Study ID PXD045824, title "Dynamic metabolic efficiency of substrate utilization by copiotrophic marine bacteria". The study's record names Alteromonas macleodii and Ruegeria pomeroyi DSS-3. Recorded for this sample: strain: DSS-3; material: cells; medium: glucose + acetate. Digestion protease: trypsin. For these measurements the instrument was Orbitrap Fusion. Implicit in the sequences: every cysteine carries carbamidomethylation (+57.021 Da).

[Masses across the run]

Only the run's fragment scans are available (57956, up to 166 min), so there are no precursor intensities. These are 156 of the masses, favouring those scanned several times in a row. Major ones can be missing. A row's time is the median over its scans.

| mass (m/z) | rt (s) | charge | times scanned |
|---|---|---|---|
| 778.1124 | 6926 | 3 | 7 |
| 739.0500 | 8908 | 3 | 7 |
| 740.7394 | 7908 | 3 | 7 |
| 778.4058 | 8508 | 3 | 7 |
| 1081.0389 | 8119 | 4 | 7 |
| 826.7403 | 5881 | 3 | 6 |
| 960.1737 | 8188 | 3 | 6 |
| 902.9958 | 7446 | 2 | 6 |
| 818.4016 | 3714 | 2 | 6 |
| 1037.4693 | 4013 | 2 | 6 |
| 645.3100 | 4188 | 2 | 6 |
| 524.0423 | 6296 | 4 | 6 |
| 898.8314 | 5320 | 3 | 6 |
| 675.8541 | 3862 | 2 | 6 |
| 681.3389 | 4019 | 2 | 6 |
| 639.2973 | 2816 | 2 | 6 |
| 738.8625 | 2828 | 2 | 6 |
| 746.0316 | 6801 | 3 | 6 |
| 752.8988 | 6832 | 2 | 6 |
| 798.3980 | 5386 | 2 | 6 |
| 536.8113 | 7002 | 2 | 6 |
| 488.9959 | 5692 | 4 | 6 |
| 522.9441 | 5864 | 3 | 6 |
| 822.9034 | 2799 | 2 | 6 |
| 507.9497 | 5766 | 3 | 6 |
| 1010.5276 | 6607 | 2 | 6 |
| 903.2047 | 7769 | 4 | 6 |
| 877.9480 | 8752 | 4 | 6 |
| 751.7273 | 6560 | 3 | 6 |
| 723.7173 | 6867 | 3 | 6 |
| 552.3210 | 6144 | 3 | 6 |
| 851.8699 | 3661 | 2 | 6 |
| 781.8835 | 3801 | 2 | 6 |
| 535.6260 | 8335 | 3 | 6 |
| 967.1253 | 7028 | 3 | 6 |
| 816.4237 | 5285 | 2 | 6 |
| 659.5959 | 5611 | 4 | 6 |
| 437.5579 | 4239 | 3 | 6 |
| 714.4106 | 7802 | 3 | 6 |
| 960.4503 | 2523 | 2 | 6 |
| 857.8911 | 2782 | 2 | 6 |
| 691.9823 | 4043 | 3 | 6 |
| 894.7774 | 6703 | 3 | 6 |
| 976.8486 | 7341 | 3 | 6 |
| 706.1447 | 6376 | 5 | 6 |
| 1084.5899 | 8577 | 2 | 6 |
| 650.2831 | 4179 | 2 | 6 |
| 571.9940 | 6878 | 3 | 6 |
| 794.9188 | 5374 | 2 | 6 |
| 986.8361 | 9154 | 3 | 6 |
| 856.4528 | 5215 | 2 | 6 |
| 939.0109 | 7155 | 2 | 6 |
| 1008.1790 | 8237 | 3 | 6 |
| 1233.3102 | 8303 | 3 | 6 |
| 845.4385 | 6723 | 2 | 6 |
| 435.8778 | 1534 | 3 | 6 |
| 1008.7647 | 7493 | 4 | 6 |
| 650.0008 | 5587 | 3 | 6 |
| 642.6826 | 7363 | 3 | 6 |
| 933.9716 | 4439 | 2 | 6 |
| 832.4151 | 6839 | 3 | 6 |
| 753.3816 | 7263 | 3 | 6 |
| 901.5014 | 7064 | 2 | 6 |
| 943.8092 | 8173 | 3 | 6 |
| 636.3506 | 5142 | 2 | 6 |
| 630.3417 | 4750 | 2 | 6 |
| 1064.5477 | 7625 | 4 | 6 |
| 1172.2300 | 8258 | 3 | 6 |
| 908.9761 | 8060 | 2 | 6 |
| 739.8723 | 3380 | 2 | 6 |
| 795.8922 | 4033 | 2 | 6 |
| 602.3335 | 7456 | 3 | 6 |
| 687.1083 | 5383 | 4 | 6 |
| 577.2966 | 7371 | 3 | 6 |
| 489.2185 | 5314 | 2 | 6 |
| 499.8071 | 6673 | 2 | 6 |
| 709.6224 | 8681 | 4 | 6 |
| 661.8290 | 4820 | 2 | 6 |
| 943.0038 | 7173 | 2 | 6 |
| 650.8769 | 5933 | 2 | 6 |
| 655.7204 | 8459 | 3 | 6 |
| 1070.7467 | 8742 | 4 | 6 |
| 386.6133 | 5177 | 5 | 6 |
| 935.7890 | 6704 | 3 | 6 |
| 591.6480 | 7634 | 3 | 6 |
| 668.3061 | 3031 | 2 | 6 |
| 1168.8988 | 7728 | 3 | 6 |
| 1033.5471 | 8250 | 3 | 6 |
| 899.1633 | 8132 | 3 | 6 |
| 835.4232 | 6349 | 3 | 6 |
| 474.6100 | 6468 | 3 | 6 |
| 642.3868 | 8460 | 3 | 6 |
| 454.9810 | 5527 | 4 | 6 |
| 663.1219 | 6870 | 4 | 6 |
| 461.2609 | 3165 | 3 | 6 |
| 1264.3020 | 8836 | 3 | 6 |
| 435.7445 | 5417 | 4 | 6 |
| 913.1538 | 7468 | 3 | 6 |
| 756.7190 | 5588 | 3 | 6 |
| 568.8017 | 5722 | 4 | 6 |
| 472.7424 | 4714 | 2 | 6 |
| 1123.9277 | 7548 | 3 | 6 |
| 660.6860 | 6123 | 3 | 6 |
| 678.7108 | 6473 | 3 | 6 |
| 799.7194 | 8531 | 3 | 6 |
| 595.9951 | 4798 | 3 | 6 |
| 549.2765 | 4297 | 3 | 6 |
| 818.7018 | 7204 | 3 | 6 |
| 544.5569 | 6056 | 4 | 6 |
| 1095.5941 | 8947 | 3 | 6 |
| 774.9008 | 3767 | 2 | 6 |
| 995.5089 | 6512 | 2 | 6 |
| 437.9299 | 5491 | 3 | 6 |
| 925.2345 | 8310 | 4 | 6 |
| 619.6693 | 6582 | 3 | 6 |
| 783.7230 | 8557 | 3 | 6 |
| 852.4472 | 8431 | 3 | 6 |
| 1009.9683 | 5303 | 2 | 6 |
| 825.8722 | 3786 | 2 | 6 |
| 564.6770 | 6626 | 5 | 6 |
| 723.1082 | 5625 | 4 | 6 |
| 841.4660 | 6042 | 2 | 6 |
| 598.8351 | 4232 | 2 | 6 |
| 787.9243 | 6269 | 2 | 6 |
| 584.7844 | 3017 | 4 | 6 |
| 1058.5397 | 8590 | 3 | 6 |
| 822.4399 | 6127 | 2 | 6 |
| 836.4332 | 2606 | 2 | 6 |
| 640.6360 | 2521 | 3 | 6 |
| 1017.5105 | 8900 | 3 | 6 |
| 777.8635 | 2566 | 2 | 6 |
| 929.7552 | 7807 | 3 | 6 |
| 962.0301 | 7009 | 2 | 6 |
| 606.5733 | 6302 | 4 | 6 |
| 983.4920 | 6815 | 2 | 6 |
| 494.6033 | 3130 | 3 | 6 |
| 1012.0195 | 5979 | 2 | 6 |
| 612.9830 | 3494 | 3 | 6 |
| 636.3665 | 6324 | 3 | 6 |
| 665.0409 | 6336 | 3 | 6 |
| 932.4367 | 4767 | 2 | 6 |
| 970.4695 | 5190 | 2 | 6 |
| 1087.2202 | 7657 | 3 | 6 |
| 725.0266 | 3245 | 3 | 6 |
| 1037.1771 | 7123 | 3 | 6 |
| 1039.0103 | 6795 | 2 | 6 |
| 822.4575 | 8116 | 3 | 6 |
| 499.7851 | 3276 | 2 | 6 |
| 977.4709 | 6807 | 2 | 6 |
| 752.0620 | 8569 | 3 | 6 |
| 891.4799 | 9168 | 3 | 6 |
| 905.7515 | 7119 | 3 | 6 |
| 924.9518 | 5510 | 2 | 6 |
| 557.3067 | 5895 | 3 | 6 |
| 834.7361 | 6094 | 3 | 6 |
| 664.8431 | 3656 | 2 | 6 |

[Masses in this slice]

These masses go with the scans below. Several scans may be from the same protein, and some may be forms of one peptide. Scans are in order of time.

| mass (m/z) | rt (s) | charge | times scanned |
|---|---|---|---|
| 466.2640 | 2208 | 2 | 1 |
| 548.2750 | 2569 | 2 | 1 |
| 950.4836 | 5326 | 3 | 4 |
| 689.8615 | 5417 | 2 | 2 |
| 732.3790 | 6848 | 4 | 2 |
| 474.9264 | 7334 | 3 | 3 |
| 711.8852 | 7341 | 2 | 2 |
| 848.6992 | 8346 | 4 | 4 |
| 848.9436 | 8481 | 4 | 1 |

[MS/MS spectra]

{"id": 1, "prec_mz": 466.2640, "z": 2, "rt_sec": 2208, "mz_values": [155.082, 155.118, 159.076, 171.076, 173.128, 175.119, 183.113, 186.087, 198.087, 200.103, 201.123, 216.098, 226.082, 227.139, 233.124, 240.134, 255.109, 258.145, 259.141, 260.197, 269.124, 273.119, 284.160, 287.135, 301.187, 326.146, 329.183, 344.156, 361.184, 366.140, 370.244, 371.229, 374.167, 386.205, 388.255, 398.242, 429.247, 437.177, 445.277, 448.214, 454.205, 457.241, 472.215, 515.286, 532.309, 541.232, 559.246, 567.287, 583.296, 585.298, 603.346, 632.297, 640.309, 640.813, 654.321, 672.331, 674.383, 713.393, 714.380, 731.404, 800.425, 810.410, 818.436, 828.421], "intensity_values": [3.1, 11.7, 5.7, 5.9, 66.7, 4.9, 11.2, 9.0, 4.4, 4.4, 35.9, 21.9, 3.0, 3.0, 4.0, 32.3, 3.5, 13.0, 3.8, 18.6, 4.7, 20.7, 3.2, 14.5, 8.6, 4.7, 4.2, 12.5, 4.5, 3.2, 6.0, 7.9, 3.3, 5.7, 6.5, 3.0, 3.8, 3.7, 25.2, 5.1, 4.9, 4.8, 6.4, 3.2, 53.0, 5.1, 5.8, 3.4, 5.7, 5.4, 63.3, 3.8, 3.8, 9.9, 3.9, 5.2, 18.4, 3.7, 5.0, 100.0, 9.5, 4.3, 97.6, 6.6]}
Best match: LSGAASGQLK
Estimated probability: 0.99
Could also be: n/a
Protein: AsmA family protein (SPO0945, Q5LUV7)
Interpreted peaks:
| m/z | ion |
|---|---|
| 260.197 | y2 |
| 388.255 | y3 |
| 445.277 | y4 |
| 532.309 | y5 |
| 603.346 | y6 |
| 674.383 | y7 |
| 731.404 | y8 |
| 818.436 | y9 |
| 201.123 | b2 |
| 258.145 | b3 |
| 329.183 | b4 |
| 672.331 | b8 |
| 370.244 | y3-H2O |
| 371.229 | y3-NH3 |
| 515.286 | y5-NH3 |
| 713.393 | y8-H2O |
| 714.380 | y8-NH3 |
| 800.425 | y9-H2O |
| 183.113 | b2-H2O |
| 240.134 | b3-H2O |
| 654.321 | b8-H2O |
| 173.128 | a2 |
| 301.187 | a4 |
| 159.076 | AS internal |
| 186.087 | GQ internal |
| 198.087 | SGA-H2O internal |
| 200.103 | GAA internal |
| 216.098 | SGA internal |
| 255.109 | SGQ-H2O internal |
| 273.119 | SGQ internal |
| 287.135 | SGAA internal |
| 344.156 | ASGQ internal |
| 386.205 | SGQL internal |

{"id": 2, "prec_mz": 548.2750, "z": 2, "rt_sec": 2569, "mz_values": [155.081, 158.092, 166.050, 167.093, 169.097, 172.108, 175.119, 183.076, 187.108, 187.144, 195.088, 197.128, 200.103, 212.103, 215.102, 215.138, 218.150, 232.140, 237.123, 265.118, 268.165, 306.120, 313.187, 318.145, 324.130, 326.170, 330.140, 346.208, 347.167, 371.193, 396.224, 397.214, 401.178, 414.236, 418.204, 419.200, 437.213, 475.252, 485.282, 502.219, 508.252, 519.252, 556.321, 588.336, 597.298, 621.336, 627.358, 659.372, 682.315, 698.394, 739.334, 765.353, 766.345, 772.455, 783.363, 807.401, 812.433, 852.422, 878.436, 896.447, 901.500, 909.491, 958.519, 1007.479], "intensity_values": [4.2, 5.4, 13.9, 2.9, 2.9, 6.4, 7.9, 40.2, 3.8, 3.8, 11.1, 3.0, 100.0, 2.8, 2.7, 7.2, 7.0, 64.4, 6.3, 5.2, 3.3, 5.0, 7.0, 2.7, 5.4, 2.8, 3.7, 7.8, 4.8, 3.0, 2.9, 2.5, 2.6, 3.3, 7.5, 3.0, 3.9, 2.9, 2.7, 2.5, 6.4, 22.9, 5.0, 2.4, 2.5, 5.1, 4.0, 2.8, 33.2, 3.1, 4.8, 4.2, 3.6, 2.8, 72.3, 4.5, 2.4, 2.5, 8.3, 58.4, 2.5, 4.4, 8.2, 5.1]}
Best match: AQITYTADGR
Estimated probability: 0.99
Could also be: n/a
Protein: AsmA family protein (SPO0945, Q5LUV7)
Interpreted peaks:
| m/z | ion |
|---|---|
| 175.119 | y1 |
| 232.140 | y2 |
| 347.167 | y3 |
| 418.204 | y4 |
| 519.252 | y5 |
| 682.315 | y6 |
| 783.363 | y7 |
| 896.447 | y8 |
| 200.103 | b2 |
| 313.187 | b3 |
| 414.236 | b4 |
| 158.092 | y1-NH3 |
| 330.140 | y3-NH3 |
| 401.178 | y4-NH3 |
| 765.353 | y7-H2O |
| 878.436 | y8-H2O |
| 1007.479 | y9-NH3 |
| 183.076 | b2-NH3 |
| 396.224 | b4-H2O |
| 172.108 | a2 |
| 187.144 | IT-CO internal |
| 197.128 | IT-H2O internal |
| 215.138 | IT internal |
| 237.123 | TY-CO internal |
| 265.118 | TY internal |

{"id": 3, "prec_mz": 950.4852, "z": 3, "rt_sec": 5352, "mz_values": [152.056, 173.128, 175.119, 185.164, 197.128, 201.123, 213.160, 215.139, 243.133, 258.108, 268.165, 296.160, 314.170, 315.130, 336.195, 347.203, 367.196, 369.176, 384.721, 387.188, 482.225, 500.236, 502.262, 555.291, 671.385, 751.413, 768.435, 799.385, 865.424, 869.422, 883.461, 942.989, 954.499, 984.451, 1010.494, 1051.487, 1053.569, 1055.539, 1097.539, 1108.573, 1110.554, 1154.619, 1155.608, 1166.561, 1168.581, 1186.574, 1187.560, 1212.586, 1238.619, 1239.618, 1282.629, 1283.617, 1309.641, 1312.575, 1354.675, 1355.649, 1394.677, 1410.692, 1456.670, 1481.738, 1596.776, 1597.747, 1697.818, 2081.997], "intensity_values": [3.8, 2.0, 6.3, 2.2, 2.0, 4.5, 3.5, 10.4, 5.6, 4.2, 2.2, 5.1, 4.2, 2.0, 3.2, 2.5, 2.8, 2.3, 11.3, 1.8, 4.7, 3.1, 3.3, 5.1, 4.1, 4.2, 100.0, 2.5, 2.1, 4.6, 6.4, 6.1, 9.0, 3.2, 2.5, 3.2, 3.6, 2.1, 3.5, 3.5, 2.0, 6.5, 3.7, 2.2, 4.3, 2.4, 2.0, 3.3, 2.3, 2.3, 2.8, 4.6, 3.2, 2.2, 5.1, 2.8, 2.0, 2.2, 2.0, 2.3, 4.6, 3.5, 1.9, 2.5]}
Best match: ELAADLDGNRLNGAADVTVADPPQVTAR
Estimated probability: 0.99
Could also be: n/a
Protein: AsmA family protein (SPO0945, Q5LUV7)
Interpreted peaks:
| m/z | ion |
|---|---|
| 175.119 | y1 |
| 347.203 | y3 |
| 671.385 | y6 |
| 336.195 | y6++ |
| 768.435 | y7 |
| 384.721 | y7++ |
| 883.461 | y8 |
| 954.499 | y9 |
| 1053.569 | y10 |
| 1154.619 | y11 |
| 243.133 | b2 |
| 314.170 | b3 |
| 500.236 | b5 |
| 1168.581 | b11 |
| 1282.629 | b12 |
| 1410.692 | b14 |
| 1481.738 | b15 |
| 1596.776 | b16 |
| 2081.997 | b21 |
| 751.413 | y7-NH3 |
| 1110.554 | y22-NH3++ |
| 296.160 | b3-H2O |
| 367.196 | b4-H2O |
| 482.225 | b5-H2O |
| 215.139 | a2 |
| 173.128 | VT-CO internal |
| 201.123 | VT internal |
| 258.108 | AAD internal |
| 315.130 | GAAD internal |
| 387.188 | ADVT internal |

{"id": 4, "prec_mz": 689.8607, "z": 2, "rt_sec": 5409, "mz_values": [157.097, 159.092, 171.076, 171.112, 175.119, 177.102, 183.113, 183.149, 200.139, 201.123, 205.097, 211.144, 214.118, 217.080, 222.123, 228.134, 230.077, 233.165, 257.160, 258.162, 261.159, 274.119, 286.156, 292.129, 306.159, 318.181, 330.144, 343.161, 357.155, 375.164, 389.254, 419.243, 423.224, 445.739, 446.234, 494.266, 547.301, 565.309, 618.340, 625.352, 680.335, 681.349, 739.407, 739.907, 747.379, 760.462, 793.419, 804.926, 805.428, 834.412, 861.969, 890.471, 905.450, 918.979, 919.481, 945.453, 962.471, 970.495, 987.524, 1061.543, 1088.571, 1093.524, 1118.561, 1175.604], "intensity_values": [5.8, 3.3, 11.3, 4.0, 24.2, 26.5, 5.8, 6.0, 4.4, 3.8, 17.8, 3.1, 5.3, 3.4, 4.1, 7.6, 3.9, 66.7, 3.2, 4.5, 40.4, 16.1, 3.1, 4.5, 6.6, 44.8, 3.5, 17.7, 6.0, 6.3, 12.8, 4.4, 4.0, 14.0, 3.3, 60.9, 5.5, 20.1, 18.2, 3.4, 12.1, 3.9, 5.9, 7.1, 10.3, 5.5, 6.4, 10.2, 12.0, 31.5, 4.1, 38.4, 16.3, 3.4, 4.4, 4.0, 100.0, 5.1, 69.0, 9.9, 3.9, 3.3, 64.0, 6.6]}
Best match: FLGVGASEAQIMR
Estimated probability: 0.99
Could also be: n/a
Protein: AsmA family protein (SPO0945, Q5LUV7)
Interpreted peaks:
| m/z | ion |
|---|---|
| 175.119 | y1 |
| 306.159 | y2 |
| 419.243 | y3 |
| 547.301 | y4 |
| 618.340 | y5 |
| 747.379 | y6 |
| 834.412 | y7 |
| 905.450 | y8 |
| 962.471 | y9 |
| 1061.543 | y10 |
| 1118.561 | y11 |
| 261.159 | b2 |
| 318.181 | b3 |
| 945.453 | y9-NH3 |
| 233.165 | a2 |
| 681.349 | prec-NH3++ |
| 157.097 | GV internal |
| 171.112 | LG internal |
| 214.118 | GVG internal |
| 217.080 | SE internal |
| 228.134 | VGA internal |
Apparently also in the isolation window: GFSTPPIDYINR (2+), giving b2 205.097, b3 292.129, y4 565.309, y5 680.335, y6 793.419, y7 890.471, y8 987.524, y9 1088.571, y10 1175.604

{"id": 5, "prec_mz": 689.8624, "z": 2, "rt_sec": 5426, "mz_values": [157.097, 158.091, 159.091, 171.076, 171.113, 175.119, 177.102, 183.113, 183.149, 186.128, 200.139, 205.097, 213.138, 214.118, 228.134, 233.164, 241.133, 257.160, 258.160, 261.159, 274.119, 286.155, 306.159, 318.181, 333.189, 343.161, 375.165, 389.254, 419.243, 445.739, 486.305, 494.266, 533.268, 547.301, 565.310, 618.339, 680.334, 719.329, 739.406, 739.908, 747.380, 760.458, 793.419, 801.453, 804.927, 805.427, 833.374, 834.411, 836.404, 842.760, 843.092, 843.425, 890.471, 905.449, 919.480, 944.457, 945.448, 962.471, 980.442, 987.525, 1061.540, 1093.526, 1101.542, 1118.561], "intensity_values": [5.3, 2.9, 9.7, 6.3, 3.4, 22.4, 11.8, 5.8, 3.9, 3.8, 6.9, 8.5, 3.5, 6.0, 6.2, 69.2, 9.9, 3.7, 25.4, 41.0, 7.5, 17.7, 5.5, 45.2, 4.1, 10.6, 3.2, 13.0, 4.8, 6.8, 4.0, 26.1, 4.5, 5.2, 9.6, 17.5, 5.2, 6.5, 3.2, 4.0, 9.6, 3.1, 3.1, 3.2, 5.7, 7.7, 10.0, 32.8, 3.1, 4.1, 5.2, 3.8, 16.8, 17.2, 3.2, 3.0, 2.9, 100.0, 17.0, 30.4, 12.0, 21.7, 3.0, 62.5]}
Same precursor as scan 4 and at about the same time. The peaks in common include scan 4's y4, y5, y6, y7, y8, y9, y10 and y11.
Best match: FLGVGASEAQIMR
Estimated probability: 0.99
Could also be: n/a
Protein: AsmA family protein (SPO0945, Q5LUV7)
Interpreted peaks:
| m/z | ion |
|---|---|
| 175.119 | y1 |
| 306.159 | y2 |
| 419.243 | y3 |
| 547.301 | y4 |
| 618.339 | y5 |
| 747.380 | y6 |
| 834.411 | y7 |
| 905.449 | y8 |
| 962.471 | y9 |
| 1061.540 | y10 |
| 1118.561 | y11 |
| 261.159 | b2 |
| 318.181 | b3 |
| 158.091 | y1-NH3 |
| 944.457 | y9-H2O |
| 945.448 | y9-NH3 |
| 1101.542 | y11-NH3 |
| 233.164 | a2 |
| 157.097 | GV internal |
| 171.113 | LG internal |
| 214.118 | GVG internal |
| 228.134 | VGA internal |
Apparently also in the isolation window: GFSTPPIDYINR (2+), giving b2 205.097, y4 565.310, y5 680.334, y6 793.419, y7 890.471, y8 987.525

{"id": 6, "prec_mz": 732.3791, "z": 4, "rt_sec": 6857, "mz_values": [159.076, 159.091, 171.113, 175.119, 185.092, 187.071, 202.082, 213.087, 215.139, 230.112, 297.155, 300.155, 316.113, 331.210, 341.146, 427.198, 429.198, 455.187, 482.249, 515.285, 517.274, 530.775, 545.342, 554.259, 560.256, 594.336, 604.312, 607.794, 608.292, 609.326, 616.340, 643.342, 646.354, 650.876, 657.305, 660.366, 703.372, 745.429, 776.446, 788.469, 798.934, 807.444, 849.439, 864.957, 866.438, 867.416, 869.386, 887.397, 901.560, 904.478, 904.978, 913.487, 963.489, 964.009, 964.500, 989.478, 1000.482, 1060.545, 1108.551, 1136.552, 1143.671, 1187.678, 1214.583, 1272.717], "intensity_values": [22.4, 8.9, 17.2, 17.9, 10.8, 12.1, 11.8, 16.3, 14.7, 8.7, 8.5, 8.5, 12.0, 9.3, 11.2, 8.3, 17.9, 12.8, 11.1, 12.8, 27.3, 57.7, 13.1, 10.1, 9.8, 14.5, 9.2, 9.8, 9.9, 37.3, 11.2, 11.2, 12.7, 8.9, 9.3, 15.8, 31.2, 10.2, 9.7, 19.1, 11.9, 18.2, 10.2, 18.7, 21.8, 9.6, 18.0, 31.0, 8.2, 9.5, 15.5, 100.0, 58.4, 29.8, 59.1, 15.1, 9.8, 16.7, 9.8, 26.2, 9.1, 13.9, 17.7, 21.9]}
Best match: LGEELDTEITPDQNVEELIKDRLEK
Estimated probability: 0.99
Could also be: n/a
Protein: AsmA family protein (SPO0945, Q5LUV7)
Interpreted peaks:
| m/z | ion |
|---|---|
| 545.342 | y4 |
| 660.366 | y5 |
| 788.469 | y6 |
| 1143.671 | y9 |
| 1272.717 | y10 |
| 807.444 | y13++ |
| 864.957 | y14++ |
| 913.487 | y15++ |
| 609.326 | y15+++ |
| 964.009 | y16++ |
| 171.113 | b2 |
| 300.155 | b3 |
| 429.198 | b4 |
| 657.305 | b6 |
| 887.397 | b8 |
| 1000.482 | b9 |
| 643.342 | y5-NH3 |
| 798.934 | y13-NH3++ |
| 904.478 | y15-H2O++ |
| 904.978 | y15-NH3++ |
| 869.386 | b8-H2O |
| 316.113 | GEE internal |
| 341.146 | PDQ internal |
| 455.187 | PDQN internal |
| 554.259 | PDQNV internal |
Apparently also in the isolation window: SNFLLHYNFPPYSVGEVGR (3+), giving y1 175.119, b2 202.082, y3 331.210, y5 517.274, y6 616.340, y7 703.372, y8 866.438, y9 963.489, b8 989.478, y10 1060.545, b9 1136.552

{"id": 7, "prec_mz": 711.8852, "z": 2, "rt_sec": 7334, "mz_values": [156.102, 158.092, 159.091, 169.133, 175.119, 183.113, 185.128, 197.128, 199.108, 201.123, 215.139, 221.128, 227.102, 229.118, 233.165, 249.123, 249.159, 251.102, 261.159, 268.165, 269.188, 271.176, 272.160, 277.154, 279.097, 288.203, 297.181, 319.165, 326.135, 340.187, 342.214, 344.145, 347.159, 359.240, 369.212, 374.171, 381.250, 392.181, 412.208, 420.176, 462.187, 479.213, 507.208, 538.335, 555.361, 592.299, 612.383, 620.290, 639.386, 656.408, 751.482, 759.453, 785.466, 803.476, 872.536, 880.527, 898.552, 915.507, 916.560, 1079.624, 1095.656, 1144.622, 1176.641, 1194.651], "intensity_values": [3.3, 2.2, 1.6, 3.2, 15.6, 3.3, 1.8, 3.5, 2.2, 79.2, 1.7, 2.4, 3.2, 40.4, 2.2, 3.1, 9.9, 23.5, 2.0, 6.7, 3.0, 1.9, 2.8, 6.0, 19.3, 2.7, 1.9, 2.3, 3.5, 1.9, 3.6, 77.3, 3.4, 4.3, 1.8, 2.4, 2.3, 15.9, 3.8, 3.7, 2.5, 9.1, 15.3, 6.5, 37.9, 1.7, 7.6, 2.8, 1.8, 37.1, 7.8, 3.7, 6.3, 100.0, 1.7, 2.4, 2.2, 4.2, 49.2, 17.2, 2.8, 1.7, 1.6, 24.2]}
Best match: DIDYLFTPVALR
Estimated probability: 0.99
Could also be: n/a
Protein: AsmA family protein (SPO0945, Q5LUV7)
Interpreted peaks:
| m/z | ion |
|---|---|
| 175.119 | y1 |
| 288.203 | y2 |
| 359.240 | y3 |
| 555.361 | y5 |
| 656.408 | y6 |
| 803.476 | y7 |
| 916.560 | y8 |
| 1079.624 | y9 |
| 1194.651 | y10 |
| 229.118 | b2 |
| 344.145 | b3 |
| 507.208 | b4 |
| 620.290 | b5 |
| 158.092 | y1-NH3 |
| 271.176 | y2-NH3 |
| 342.214 | y3-NH3 |
| 538.335 | y5-NH3 |
| 639.386 | y6-NH3 |
| 785.466 | y7-H2O |
| 898.552 | y8-H2O |
| 1176.641 | y10-H2O |
| 326.135 | b3-H2O |
| 201.123 | a2 |
| 479.213 | a4 |
| 592.299 | a5 |
| 169.133 | PV-CO internal |
| 185.128 | AL internal |
| 197.128 | PV internal |
| 199.108 | TP internal |
| 221.128 | FT-CO internal |
| 233.165 | LF-CO internal |
| 249.123 | FT internal |
| 249.159 | YL-CO internal |
| 251.102 | DY-CO internal |
| 261.159 | LF internal |
| 268.165 | PVA internal |
| 277.154 | YL internal |
| 279.097 | DY internal |
| 369.212 | TPVA internal |
| 381.250 | PVAL internal |
| 392.181 | IDY internal |

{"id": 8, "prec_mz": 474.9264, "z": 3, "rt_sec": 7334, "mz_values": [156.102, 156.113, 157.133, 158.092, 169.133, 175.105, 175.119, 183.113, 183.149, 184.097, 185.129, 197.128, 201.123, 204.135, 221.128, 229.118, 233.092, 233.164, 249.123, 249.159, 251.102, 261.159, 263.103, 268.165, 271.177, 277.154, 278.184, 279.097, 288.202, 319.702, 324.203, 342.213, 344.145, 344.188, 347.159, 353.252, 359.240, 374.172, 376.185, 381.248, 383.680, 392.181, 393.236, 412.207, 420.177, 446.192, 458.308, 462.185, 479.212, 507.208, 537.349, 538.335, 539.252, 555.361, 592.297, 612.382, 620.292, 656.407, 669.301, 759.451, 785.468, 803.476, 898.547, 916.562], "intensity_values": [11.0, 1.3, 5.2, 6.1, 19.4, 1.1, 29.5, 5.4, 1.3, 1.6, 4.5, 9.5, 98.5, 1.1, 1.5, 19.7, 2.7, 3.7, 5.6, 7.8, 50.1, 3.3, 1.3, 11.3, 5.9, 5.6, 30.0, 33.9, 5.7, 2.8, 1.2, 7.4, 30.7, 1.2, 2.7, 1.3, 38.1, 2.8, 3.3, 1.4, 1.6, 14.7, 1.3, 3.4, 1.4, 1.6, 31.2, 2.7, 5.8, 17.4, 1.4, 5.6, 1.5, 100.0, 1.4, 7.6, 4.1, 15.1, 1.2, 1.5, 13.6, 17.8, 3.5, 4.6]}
The same neutral mass as scan 7, in a different charge state and at about the same time. Shared peaks include scan 7's b5, y1, y2, y3, y5, y6, y7 and y8.
Best match: DIDYLFTPVALR
Estimated probability: 0.99
Could also be: n/a
Protein: AsmA family protein (SPO0945, Q5LUV7)
Interpreted peaks:
| m/z | ion |
|---|---|
| 175.119 | y1 |
| 288.202 | y2 |
| 359.240 | y3 |
| 458.308 | y4 |
| 555.361 | y5 |
| 278.184 | y5++ |
| 656.407 | y6 |
| 803.476 | y7 |
| 916.562 | y8 |
| 229.118 | b2 |
| 344.145 | b3 |
| 507.208 | b4 |
| 620.292 | b5 |
| 158.092 | y1-NH3 |
| 271.177 | y2-NH3 |
| 342.213 | y3-NH3 |
| 538.335 | y5-NH3 |
| 319.702 | y6-H2O++ |
| 785.468 | y7-H2O |
| 393.236 | y7-H2O++ |
| 898.547 | y8-H2O |
| 201.123 | a2 |
| 479.212 | a4 |
| 592.297 | a5 |
| 157.133 | AL-CO internal |
| 169.133 | PV-CO internal |
| 185.129 | AL internal |
| 197.128 | PV internal |
| 221.128 | FT-CO internal |
| 233.164 | LF-CO internal |
| 249.123 | FT internal |
| 249.159 | YL-CO internal |
| 251.102 | DY-CO internal |
| 261.159 | LF internal |
| 268.165 | PVA internal |
| 277.154 | YL internal |
| 279.097 | DY internal |
| 381.248 | PVAL internal |
| 392.181 | IDY internal |
| 539.252 | DYLF internal |

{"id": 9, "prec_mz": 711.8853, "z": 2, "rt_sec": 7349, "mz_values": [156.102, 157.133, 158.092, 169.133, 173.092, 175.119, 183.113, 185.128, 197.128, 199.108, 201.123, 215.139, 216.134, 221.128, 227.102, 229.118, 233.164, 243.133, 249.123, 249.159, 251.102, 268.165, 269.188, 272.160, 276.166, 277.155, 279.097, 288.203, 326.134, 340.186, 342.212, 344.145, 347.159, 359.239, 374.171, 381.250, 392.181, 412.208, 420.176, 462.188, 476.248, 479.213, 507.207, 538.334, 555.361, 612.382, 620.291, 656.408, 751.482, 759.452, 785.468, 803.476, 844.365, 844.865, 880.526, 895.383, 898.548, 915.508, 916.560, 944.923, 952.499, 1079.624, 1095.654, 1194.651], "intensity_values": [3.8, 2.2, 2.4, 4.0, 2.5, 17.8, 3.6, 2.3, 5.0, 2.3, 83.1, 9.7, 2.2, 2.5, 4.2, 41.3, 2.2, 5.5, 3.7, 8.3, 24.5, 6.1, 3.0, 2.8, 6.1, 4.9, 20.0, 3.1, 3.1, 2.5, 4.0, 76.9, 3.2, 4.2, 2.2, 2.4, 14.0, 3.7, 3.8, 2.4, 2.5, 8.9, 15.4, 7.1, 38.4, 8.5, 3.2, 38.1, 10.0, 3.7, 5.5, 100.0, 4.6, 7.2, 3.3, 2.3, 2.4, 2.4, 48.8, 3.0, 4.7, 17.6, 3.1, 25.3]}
Same precursor as scan 7 and at about the same time. Shared peaks include scan 7's y2, y3, y5, y6, y7, y8, y9 and y10.
Best match: DIDYLFTPVALR
Estimated probability: 0.99
Could also be: n/a
Protein: AsmA family protein (SPO0945, Q5LUV7)
Interpreted peaks:
| m/z | ion |
|---|---|
| 175.119 | y1 |
| 288.203 | y2 |
| 359.239 | y3 |
| 555.361 | y5 |
| 656.408 | y6 |
| 803.476 | y7 |
| 916.560 | y8 |
| 1079.624 | y9 |
| 1194.651 | y10 |
| 229.118 | b2 |
| 344.145 | b3 |
| 507.207 | b4 |
| 620.291 | b5 |
| 158.092 | y1-NH3 |
| 342.212 | y3-NH3 |
| 538.334 | y5-NH3 |
| 785.468 | y7-H2O |
| 898.548 | y8-H2O |
| 326.134 | b3-H2O |
| 201.123 | a2 |
| 479.213 | a4 |
| 157.133 | AL-CO internal |
| 169.133 | PV-CO internal |
| 185.128 | AL internal |
| 197.128 | PV internal |
| 199.108 | TP internal |
| 221.128 | FT-CO internal |
| 249.123 | FT internal |
| 249.159 | YL-CO internal |
| 251.102 | DY-CO internal |
| 268.165 | PVA internal |
| 277.155 | YL internal |
| 279.097 | DY internal |
| 381.250 | PVAL internal |
| 392.181 | IDY internal |

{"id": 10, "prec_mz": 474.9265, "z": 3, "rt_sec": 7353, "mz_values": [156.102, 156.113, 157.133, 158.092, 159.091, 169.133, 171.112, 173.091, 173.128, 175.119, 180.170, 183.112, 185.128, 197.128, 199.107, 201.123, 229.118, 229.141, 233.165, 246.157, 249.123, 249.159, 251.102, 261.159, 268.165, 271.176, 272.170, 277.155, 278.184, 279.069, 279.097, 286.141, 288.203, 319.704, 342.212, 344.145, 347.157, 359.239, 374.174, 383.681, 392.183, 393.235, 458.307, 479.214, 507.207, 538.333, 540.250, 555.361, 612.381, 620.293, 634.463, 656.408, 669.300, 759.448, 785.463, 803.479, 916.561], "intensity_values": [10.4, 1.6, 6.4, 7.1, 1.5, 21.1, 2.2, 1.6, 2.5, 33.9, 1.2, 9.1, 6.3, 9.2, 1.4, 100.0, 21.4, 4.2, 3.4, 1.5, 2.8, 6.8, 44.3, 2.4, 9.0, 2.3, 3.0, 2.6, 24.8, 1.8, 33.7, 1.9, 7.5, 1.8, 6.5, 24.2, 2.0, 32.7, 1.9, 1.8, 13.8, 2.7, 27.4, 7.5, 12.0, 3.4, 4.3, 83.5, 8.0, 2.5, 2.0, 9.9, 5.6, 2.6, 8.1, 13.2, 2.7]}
Same precursor as scan 8 and at about the same time. Shared peaks include that scan's y2, y3, y4, y5, y5++, y6, y7 and y8.
Best match: DIDYLFTPVALR
Estimated probability: 0.99
Could also be: n/a
Protein: AsmA family protein (SPO0945, Q5LUV7)
Interpreted peaks:
| m/z | ion |
|---|---|
| 175.119 | y1 |
| 288.203 | y2 |
| 359.239 | y3 |
| 458.307 | y4 |
| 555.361 | y5 |
| 278.184 | y5++ |
| 656.408 | y6 |
| 803.479 | y7 |
| 916.561 | y8 |
| 229.118 | b2 |
| 344.145 | b3 |
| 507.207 | b4 |
| 620.293 | b5 |
| 158.092 | y1-NH3 |
| 271.176 | y2-NH3 |
| 342.212 | y3-NH3 |
| 538.333 | y5-NH3 |
| 319.704 | y6-H2O++ |
| 785.463 | y7-H2O |
| 393.235 | y7-H2O++ |
| 201.123 | a2 |
| 479.214 | a4 |
| 157.133 | AL-CO internal |
| 169.133 | PV-CO internal |
| 171.112 | VA internal |
| 185.128 | AL internal |
| 197.128 | PV internal |
| 199.107 | TP internal |
| 233.165 | LF-CO internal |
| 249.123 | FT internal |
| 249.159 | YL-CO internal |
| 251.102 | DY-CO internal |
| 261.159 | LF internal |
| 268.165 | PVA internal |
| 277.155 | YL internal |
| 279.097 | DY internal |
| 392.183 | IDY internal |

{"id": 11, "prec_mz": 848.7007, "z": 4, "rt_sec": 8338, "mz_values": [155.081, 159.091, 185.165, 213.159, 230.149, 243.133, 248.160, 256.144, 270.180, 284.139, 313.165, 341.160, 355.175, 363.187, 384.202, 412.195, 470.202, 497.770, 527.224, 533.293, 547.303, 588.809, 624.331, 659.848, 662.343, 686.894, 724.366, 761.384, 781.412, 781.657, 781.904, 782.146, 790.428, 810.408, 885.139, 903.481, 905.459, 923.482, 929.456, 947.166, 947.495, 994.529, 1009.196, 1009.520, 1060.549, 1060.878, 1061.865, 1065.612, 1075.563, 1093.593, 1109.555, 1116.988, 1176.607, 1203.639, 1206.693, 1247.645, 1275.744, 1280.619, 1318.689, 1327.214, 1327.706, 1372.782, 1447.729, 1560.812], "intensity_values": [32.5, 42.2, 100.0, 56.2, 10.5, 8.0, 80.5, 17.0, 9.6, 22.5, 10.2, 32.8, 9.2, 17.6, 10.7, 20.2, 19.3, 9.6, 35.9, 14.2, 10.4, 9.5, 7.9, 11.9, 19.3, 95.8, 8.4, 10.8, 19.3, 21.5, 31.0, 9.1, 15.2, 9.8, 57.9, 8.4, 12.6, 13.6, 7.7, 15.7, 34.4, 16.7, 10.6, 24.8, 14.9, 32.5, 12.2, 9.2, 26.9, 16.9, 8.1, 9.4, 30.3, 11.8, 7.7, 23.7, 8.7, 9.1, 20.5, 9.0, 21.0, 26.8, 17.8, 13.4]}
Best match: IVGPWADPSIRPDLSQVIEAATGLDKEAVDTK
Estimated probability: 0.99
Could also be: n/a
Protein: AsmA family protein (SPO0945, Q5LUV7)
Interpreted peaks:
| m/z | ion |
|---|---|
| 248.160 | y2 |
| 363.187 | y3 |
| 533.293 | y5 |
| 662.343 | y6 |
| 790.428 | y7 |
| 905.459 | y8 |
| 1075.563 | y10 |
| 1176.607 | y11 |
| 588.809 | y11++ |
| 1247.645 | y12 |
| 624.331 | y12++ |
| 1318.689 | y13 |
| 659.848 | y13++ |
| 1447.729 | y14 |
| 724.366 | y14++ |
| 1560.812 | y15 |
| 994.529 | y19++ |
| 1327.214 | y25++ |
| 885.139 | y25+++ |
| 923.482 | y26+++ |
| 947.166 | y27+++ |
| 1009.196 | y28+++ |
| 1060.549 | y30+++ |
| 213.159 | b2 |
| 270.180 | b3 |
| 230.149 | y2-H2O |
| 185.165 | a2 |
| 155.081 | GP internal |
| 243.133 | IE internal |
| 256.144 | PW-CO internal |
| 284.139 | PW internal |
| 341.160 | GPW internal |
| 355.175 | PWA internal |
| 412.195 | GPWA internal |
| 470.202 | PWAD internal |
| 159.091 | W immonium |
| 947.495 | y27+++ 13C |
| 1060.878 | y30+++ 13C |
| 1327.706 | y25++ 13C |

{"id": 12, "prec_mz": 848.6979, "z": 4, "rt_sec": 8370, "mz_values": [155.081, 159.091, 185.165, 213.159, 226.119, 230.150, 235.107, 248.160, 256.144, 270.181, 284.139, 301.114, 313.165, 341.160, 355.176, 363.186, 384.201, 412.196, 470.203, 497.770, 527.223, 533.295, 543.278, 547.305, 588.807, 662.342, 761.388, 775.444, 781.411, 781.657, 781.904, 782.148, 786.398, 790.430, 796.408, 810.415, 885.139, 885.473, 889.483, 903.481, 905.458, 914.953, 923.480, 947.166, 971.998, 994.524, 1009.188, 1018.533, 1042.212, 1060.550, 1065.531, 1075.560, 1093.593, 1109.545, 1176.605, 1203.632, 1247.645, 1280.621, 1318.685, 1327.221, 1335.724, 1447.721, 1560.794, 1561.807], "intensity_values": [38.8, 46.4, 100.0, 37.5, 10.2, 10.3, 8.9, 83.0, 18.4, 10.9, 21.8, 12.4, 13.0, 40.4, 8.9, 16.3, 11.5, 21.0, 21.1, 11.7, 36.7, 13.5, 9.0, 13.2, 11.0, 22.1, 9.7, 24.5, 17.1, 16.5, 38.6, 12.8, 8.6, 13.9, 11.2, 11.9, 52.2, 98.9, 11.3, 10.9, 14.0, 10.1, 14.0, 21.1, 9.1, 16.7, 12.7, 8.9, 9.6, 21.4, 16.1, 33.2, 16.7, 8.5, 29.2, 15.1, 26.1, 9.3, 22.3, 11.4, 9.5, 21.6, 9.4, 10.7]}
Same precursor as scan 11. Shared peaks include scan 11's y14, y15, y19++, y25++, y25+++, y27+++, y28+++ and y30+++.
Best match: IVGPWADPSIRPDLSQVIEAATGLDKEAVDTK
Estimated probability: 0.99
Could also be: n/a
Protein: AsmA family protein (SPO0945, Q5LUV7)
Interpreted peaks:
| m/z | ion |
|---|---|
| 248.160 | y2 |
| 363.186 | y3 |
| 533.295 | y5 |
| 662.342 | y6 |
| 790.430 | y7 |
| 905.458 | y8 |
| 1018.533 | y9 |
| 1075.560 | y10 |
| 1176.605 | y11 |
| 588.807 | y11++ |
| 1247.645 | y12 |
| 1318.685 | y13 |
| 1447.721 | y14 |
| 1560.794 | y15 |
| 994.524 | y19++ |
| 1327.221 | y25++ |
| 885.139 | y25+++ |
| 947.166 | y27+++ |
| 1009.188 | y28+++ |
| 1561.807 | y29++ |
| 1060.550 | y30+++ |
| 213.159 | b2 |
| 270.181 | b3 |
| 230.150 | y2-H2O |
| 885.473 | y17-H2O++ |
| 185.165 | a2 |
| 155.081 | GP internal |
| 256.144 | PW-CO internal |
| 284.139 | PW internal |
| 341.160 | GPW internal |
| 355.176 | PWA internal |
| 412.196 | GPWA internal |
| 470.203 | PWAD internal |
| 159.091 | W immonium |

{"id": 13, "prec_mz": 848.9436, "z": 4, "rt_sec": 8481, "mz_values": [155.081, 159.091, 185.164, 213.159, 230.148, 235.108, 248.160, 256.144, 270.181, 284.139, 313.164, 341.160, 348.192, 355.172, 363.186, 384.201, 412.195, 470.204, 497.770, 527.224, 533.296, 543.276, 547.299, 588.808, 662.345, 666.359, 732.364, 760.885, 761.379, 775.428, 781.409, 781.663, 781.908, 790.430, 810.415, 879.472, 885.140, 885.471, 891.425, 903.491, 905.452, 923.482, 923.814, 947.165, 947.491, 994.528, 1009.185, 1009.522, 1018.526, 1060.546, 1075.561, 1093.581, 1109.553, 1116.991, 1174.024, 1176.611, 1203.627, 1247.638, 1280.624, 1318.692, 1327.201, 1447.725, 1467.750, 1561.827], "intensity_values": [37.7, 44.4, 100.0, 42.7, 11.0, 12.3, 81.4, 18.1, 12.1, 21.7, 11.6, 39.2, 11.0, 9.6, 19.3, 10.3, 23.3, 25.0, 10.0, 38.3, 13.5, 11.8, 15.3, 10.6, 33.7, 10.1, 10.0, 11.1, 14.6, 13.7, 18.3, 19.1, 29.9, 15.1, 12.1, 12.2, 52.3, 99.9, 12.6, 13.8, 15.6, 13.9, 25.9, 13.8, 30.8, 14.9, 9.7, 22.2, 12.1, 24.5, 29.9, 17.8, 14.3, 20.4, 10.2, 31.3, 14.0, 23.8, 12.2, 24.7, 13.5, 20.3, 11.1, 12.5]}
Best match: IVGPWADPSIRPDLSQVIEAATGLDKEAVDTK with an M+1 precursor
Estimated probability: 0.50
Could also be: IVGPWADPSIR(cit)PDLSQVIEAATGLDKEAVDTK [0.15]; IVGPWADPSIRPDLSQ(deam)VIEAATGLDKEAVDTK [0.15]
Protein: AsmA family protein (SPO0945, Q5LUV7), if the peptide is right
Interpreted peaks, taking the likeliest candidate:
| m/z | ion |
|---|---|
| 248.160 | y2 |
| 363.186 | y3 |
| 533.296 | y5 |
| 790.430 | y7 |
| 905.452 | y8 |
| 1018.526 | y9 |
| 1075.561 | y10 |
| 1176.611 | y11 |
| 588.808 | y11++ |
| 1247.638 | y12 |
| 1318.692 | y13 |
| 1447.725 | y14 |
| 994.528 | y19++ |
| 1327.201 | y25++ |
| 885.140 | y25+++ |
| 923.482 | y26+++ |
| 947.165 | y27+++ |
| 1009.185 | y28+++ |
| 781.409 | y29++++ |
| 1060.546 | y30+++ |
| 1093.581 | y31+++ |
| 213.159 | b2 |
| 270.181 | b3 |
| 230.148 | y2-H2O |
| 885.471 | y17-H2O++ |
| 185.164 | a2 |
| 155.081 | GP internal |
| 256.144 | PW-CO internal |
| 284.139 | PW internal |
| 341.160 | GPW internal |
| 412.195 | GPWA internal |
| 470.204 | PWAD internal |
| 666.359 | PSIRPD internal |
| 159.091 | W immonium |
| 781.663 | y29++++ 13C |
| 781.908 | y29++++ 13C2 |
| 923.814 | y26+++ 13C |
| 947.491 | y27+++ 13C |
| 1009.522 | y28+++ 13C |

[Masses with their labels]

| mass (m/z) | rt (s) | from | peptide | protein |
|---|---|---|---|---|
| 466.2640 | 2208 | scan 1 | LSGAASGQLK | AsmA family protein (Q5LUV7) |
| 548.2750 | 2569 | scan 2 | AQITYTADGR | AsmA family protein (Q5LUV7) |
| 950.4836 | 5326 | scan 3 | ELAADLDGNRLNGAADVTVADPPQVTAR | AsmA family protein (Q5LUV7) |
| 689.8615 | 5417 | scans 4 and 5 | FLGVGASEAQIMR | AsmA family protein (Q5LUV7) |
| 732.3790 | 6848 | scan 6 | LGEELDTEITPDQNVEELIKDRLEK | AsmA family protein (Q5LUV7) |
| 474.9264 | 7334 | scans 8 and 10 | DIDYLFTPVALR | AsmA family protein (Q5LUV7) |
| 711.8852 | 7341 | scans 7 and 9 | DIDYLFTPVALR | AsmA family protein (Q5LUV7) |
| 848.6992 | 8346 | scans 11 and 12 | IVGPWADPSIRPDLSQVIEAATGLDKEAVDTK | AsmA family protein (Q5LUV7) |
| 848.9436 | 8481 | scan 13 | IVGPWADPSIRPDLSQVIEAATGLDKEAVDTK with an M+1 precursor (uncertain) | AsmA family protein (Q5LUV7), if the peptide is right |

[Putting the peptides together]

- Scans 1, 2, 3, 4, 5, 6, 7, 8, 9, 10, 11 and 12: 7 peptides of AsmA family protein (SPO0945, Q5LUV7). These scans cover residues 280-289, 294-321, 446-468, 544-555, 568-599 and 608-632 of its 645 residues. Scan 13 may belong here too.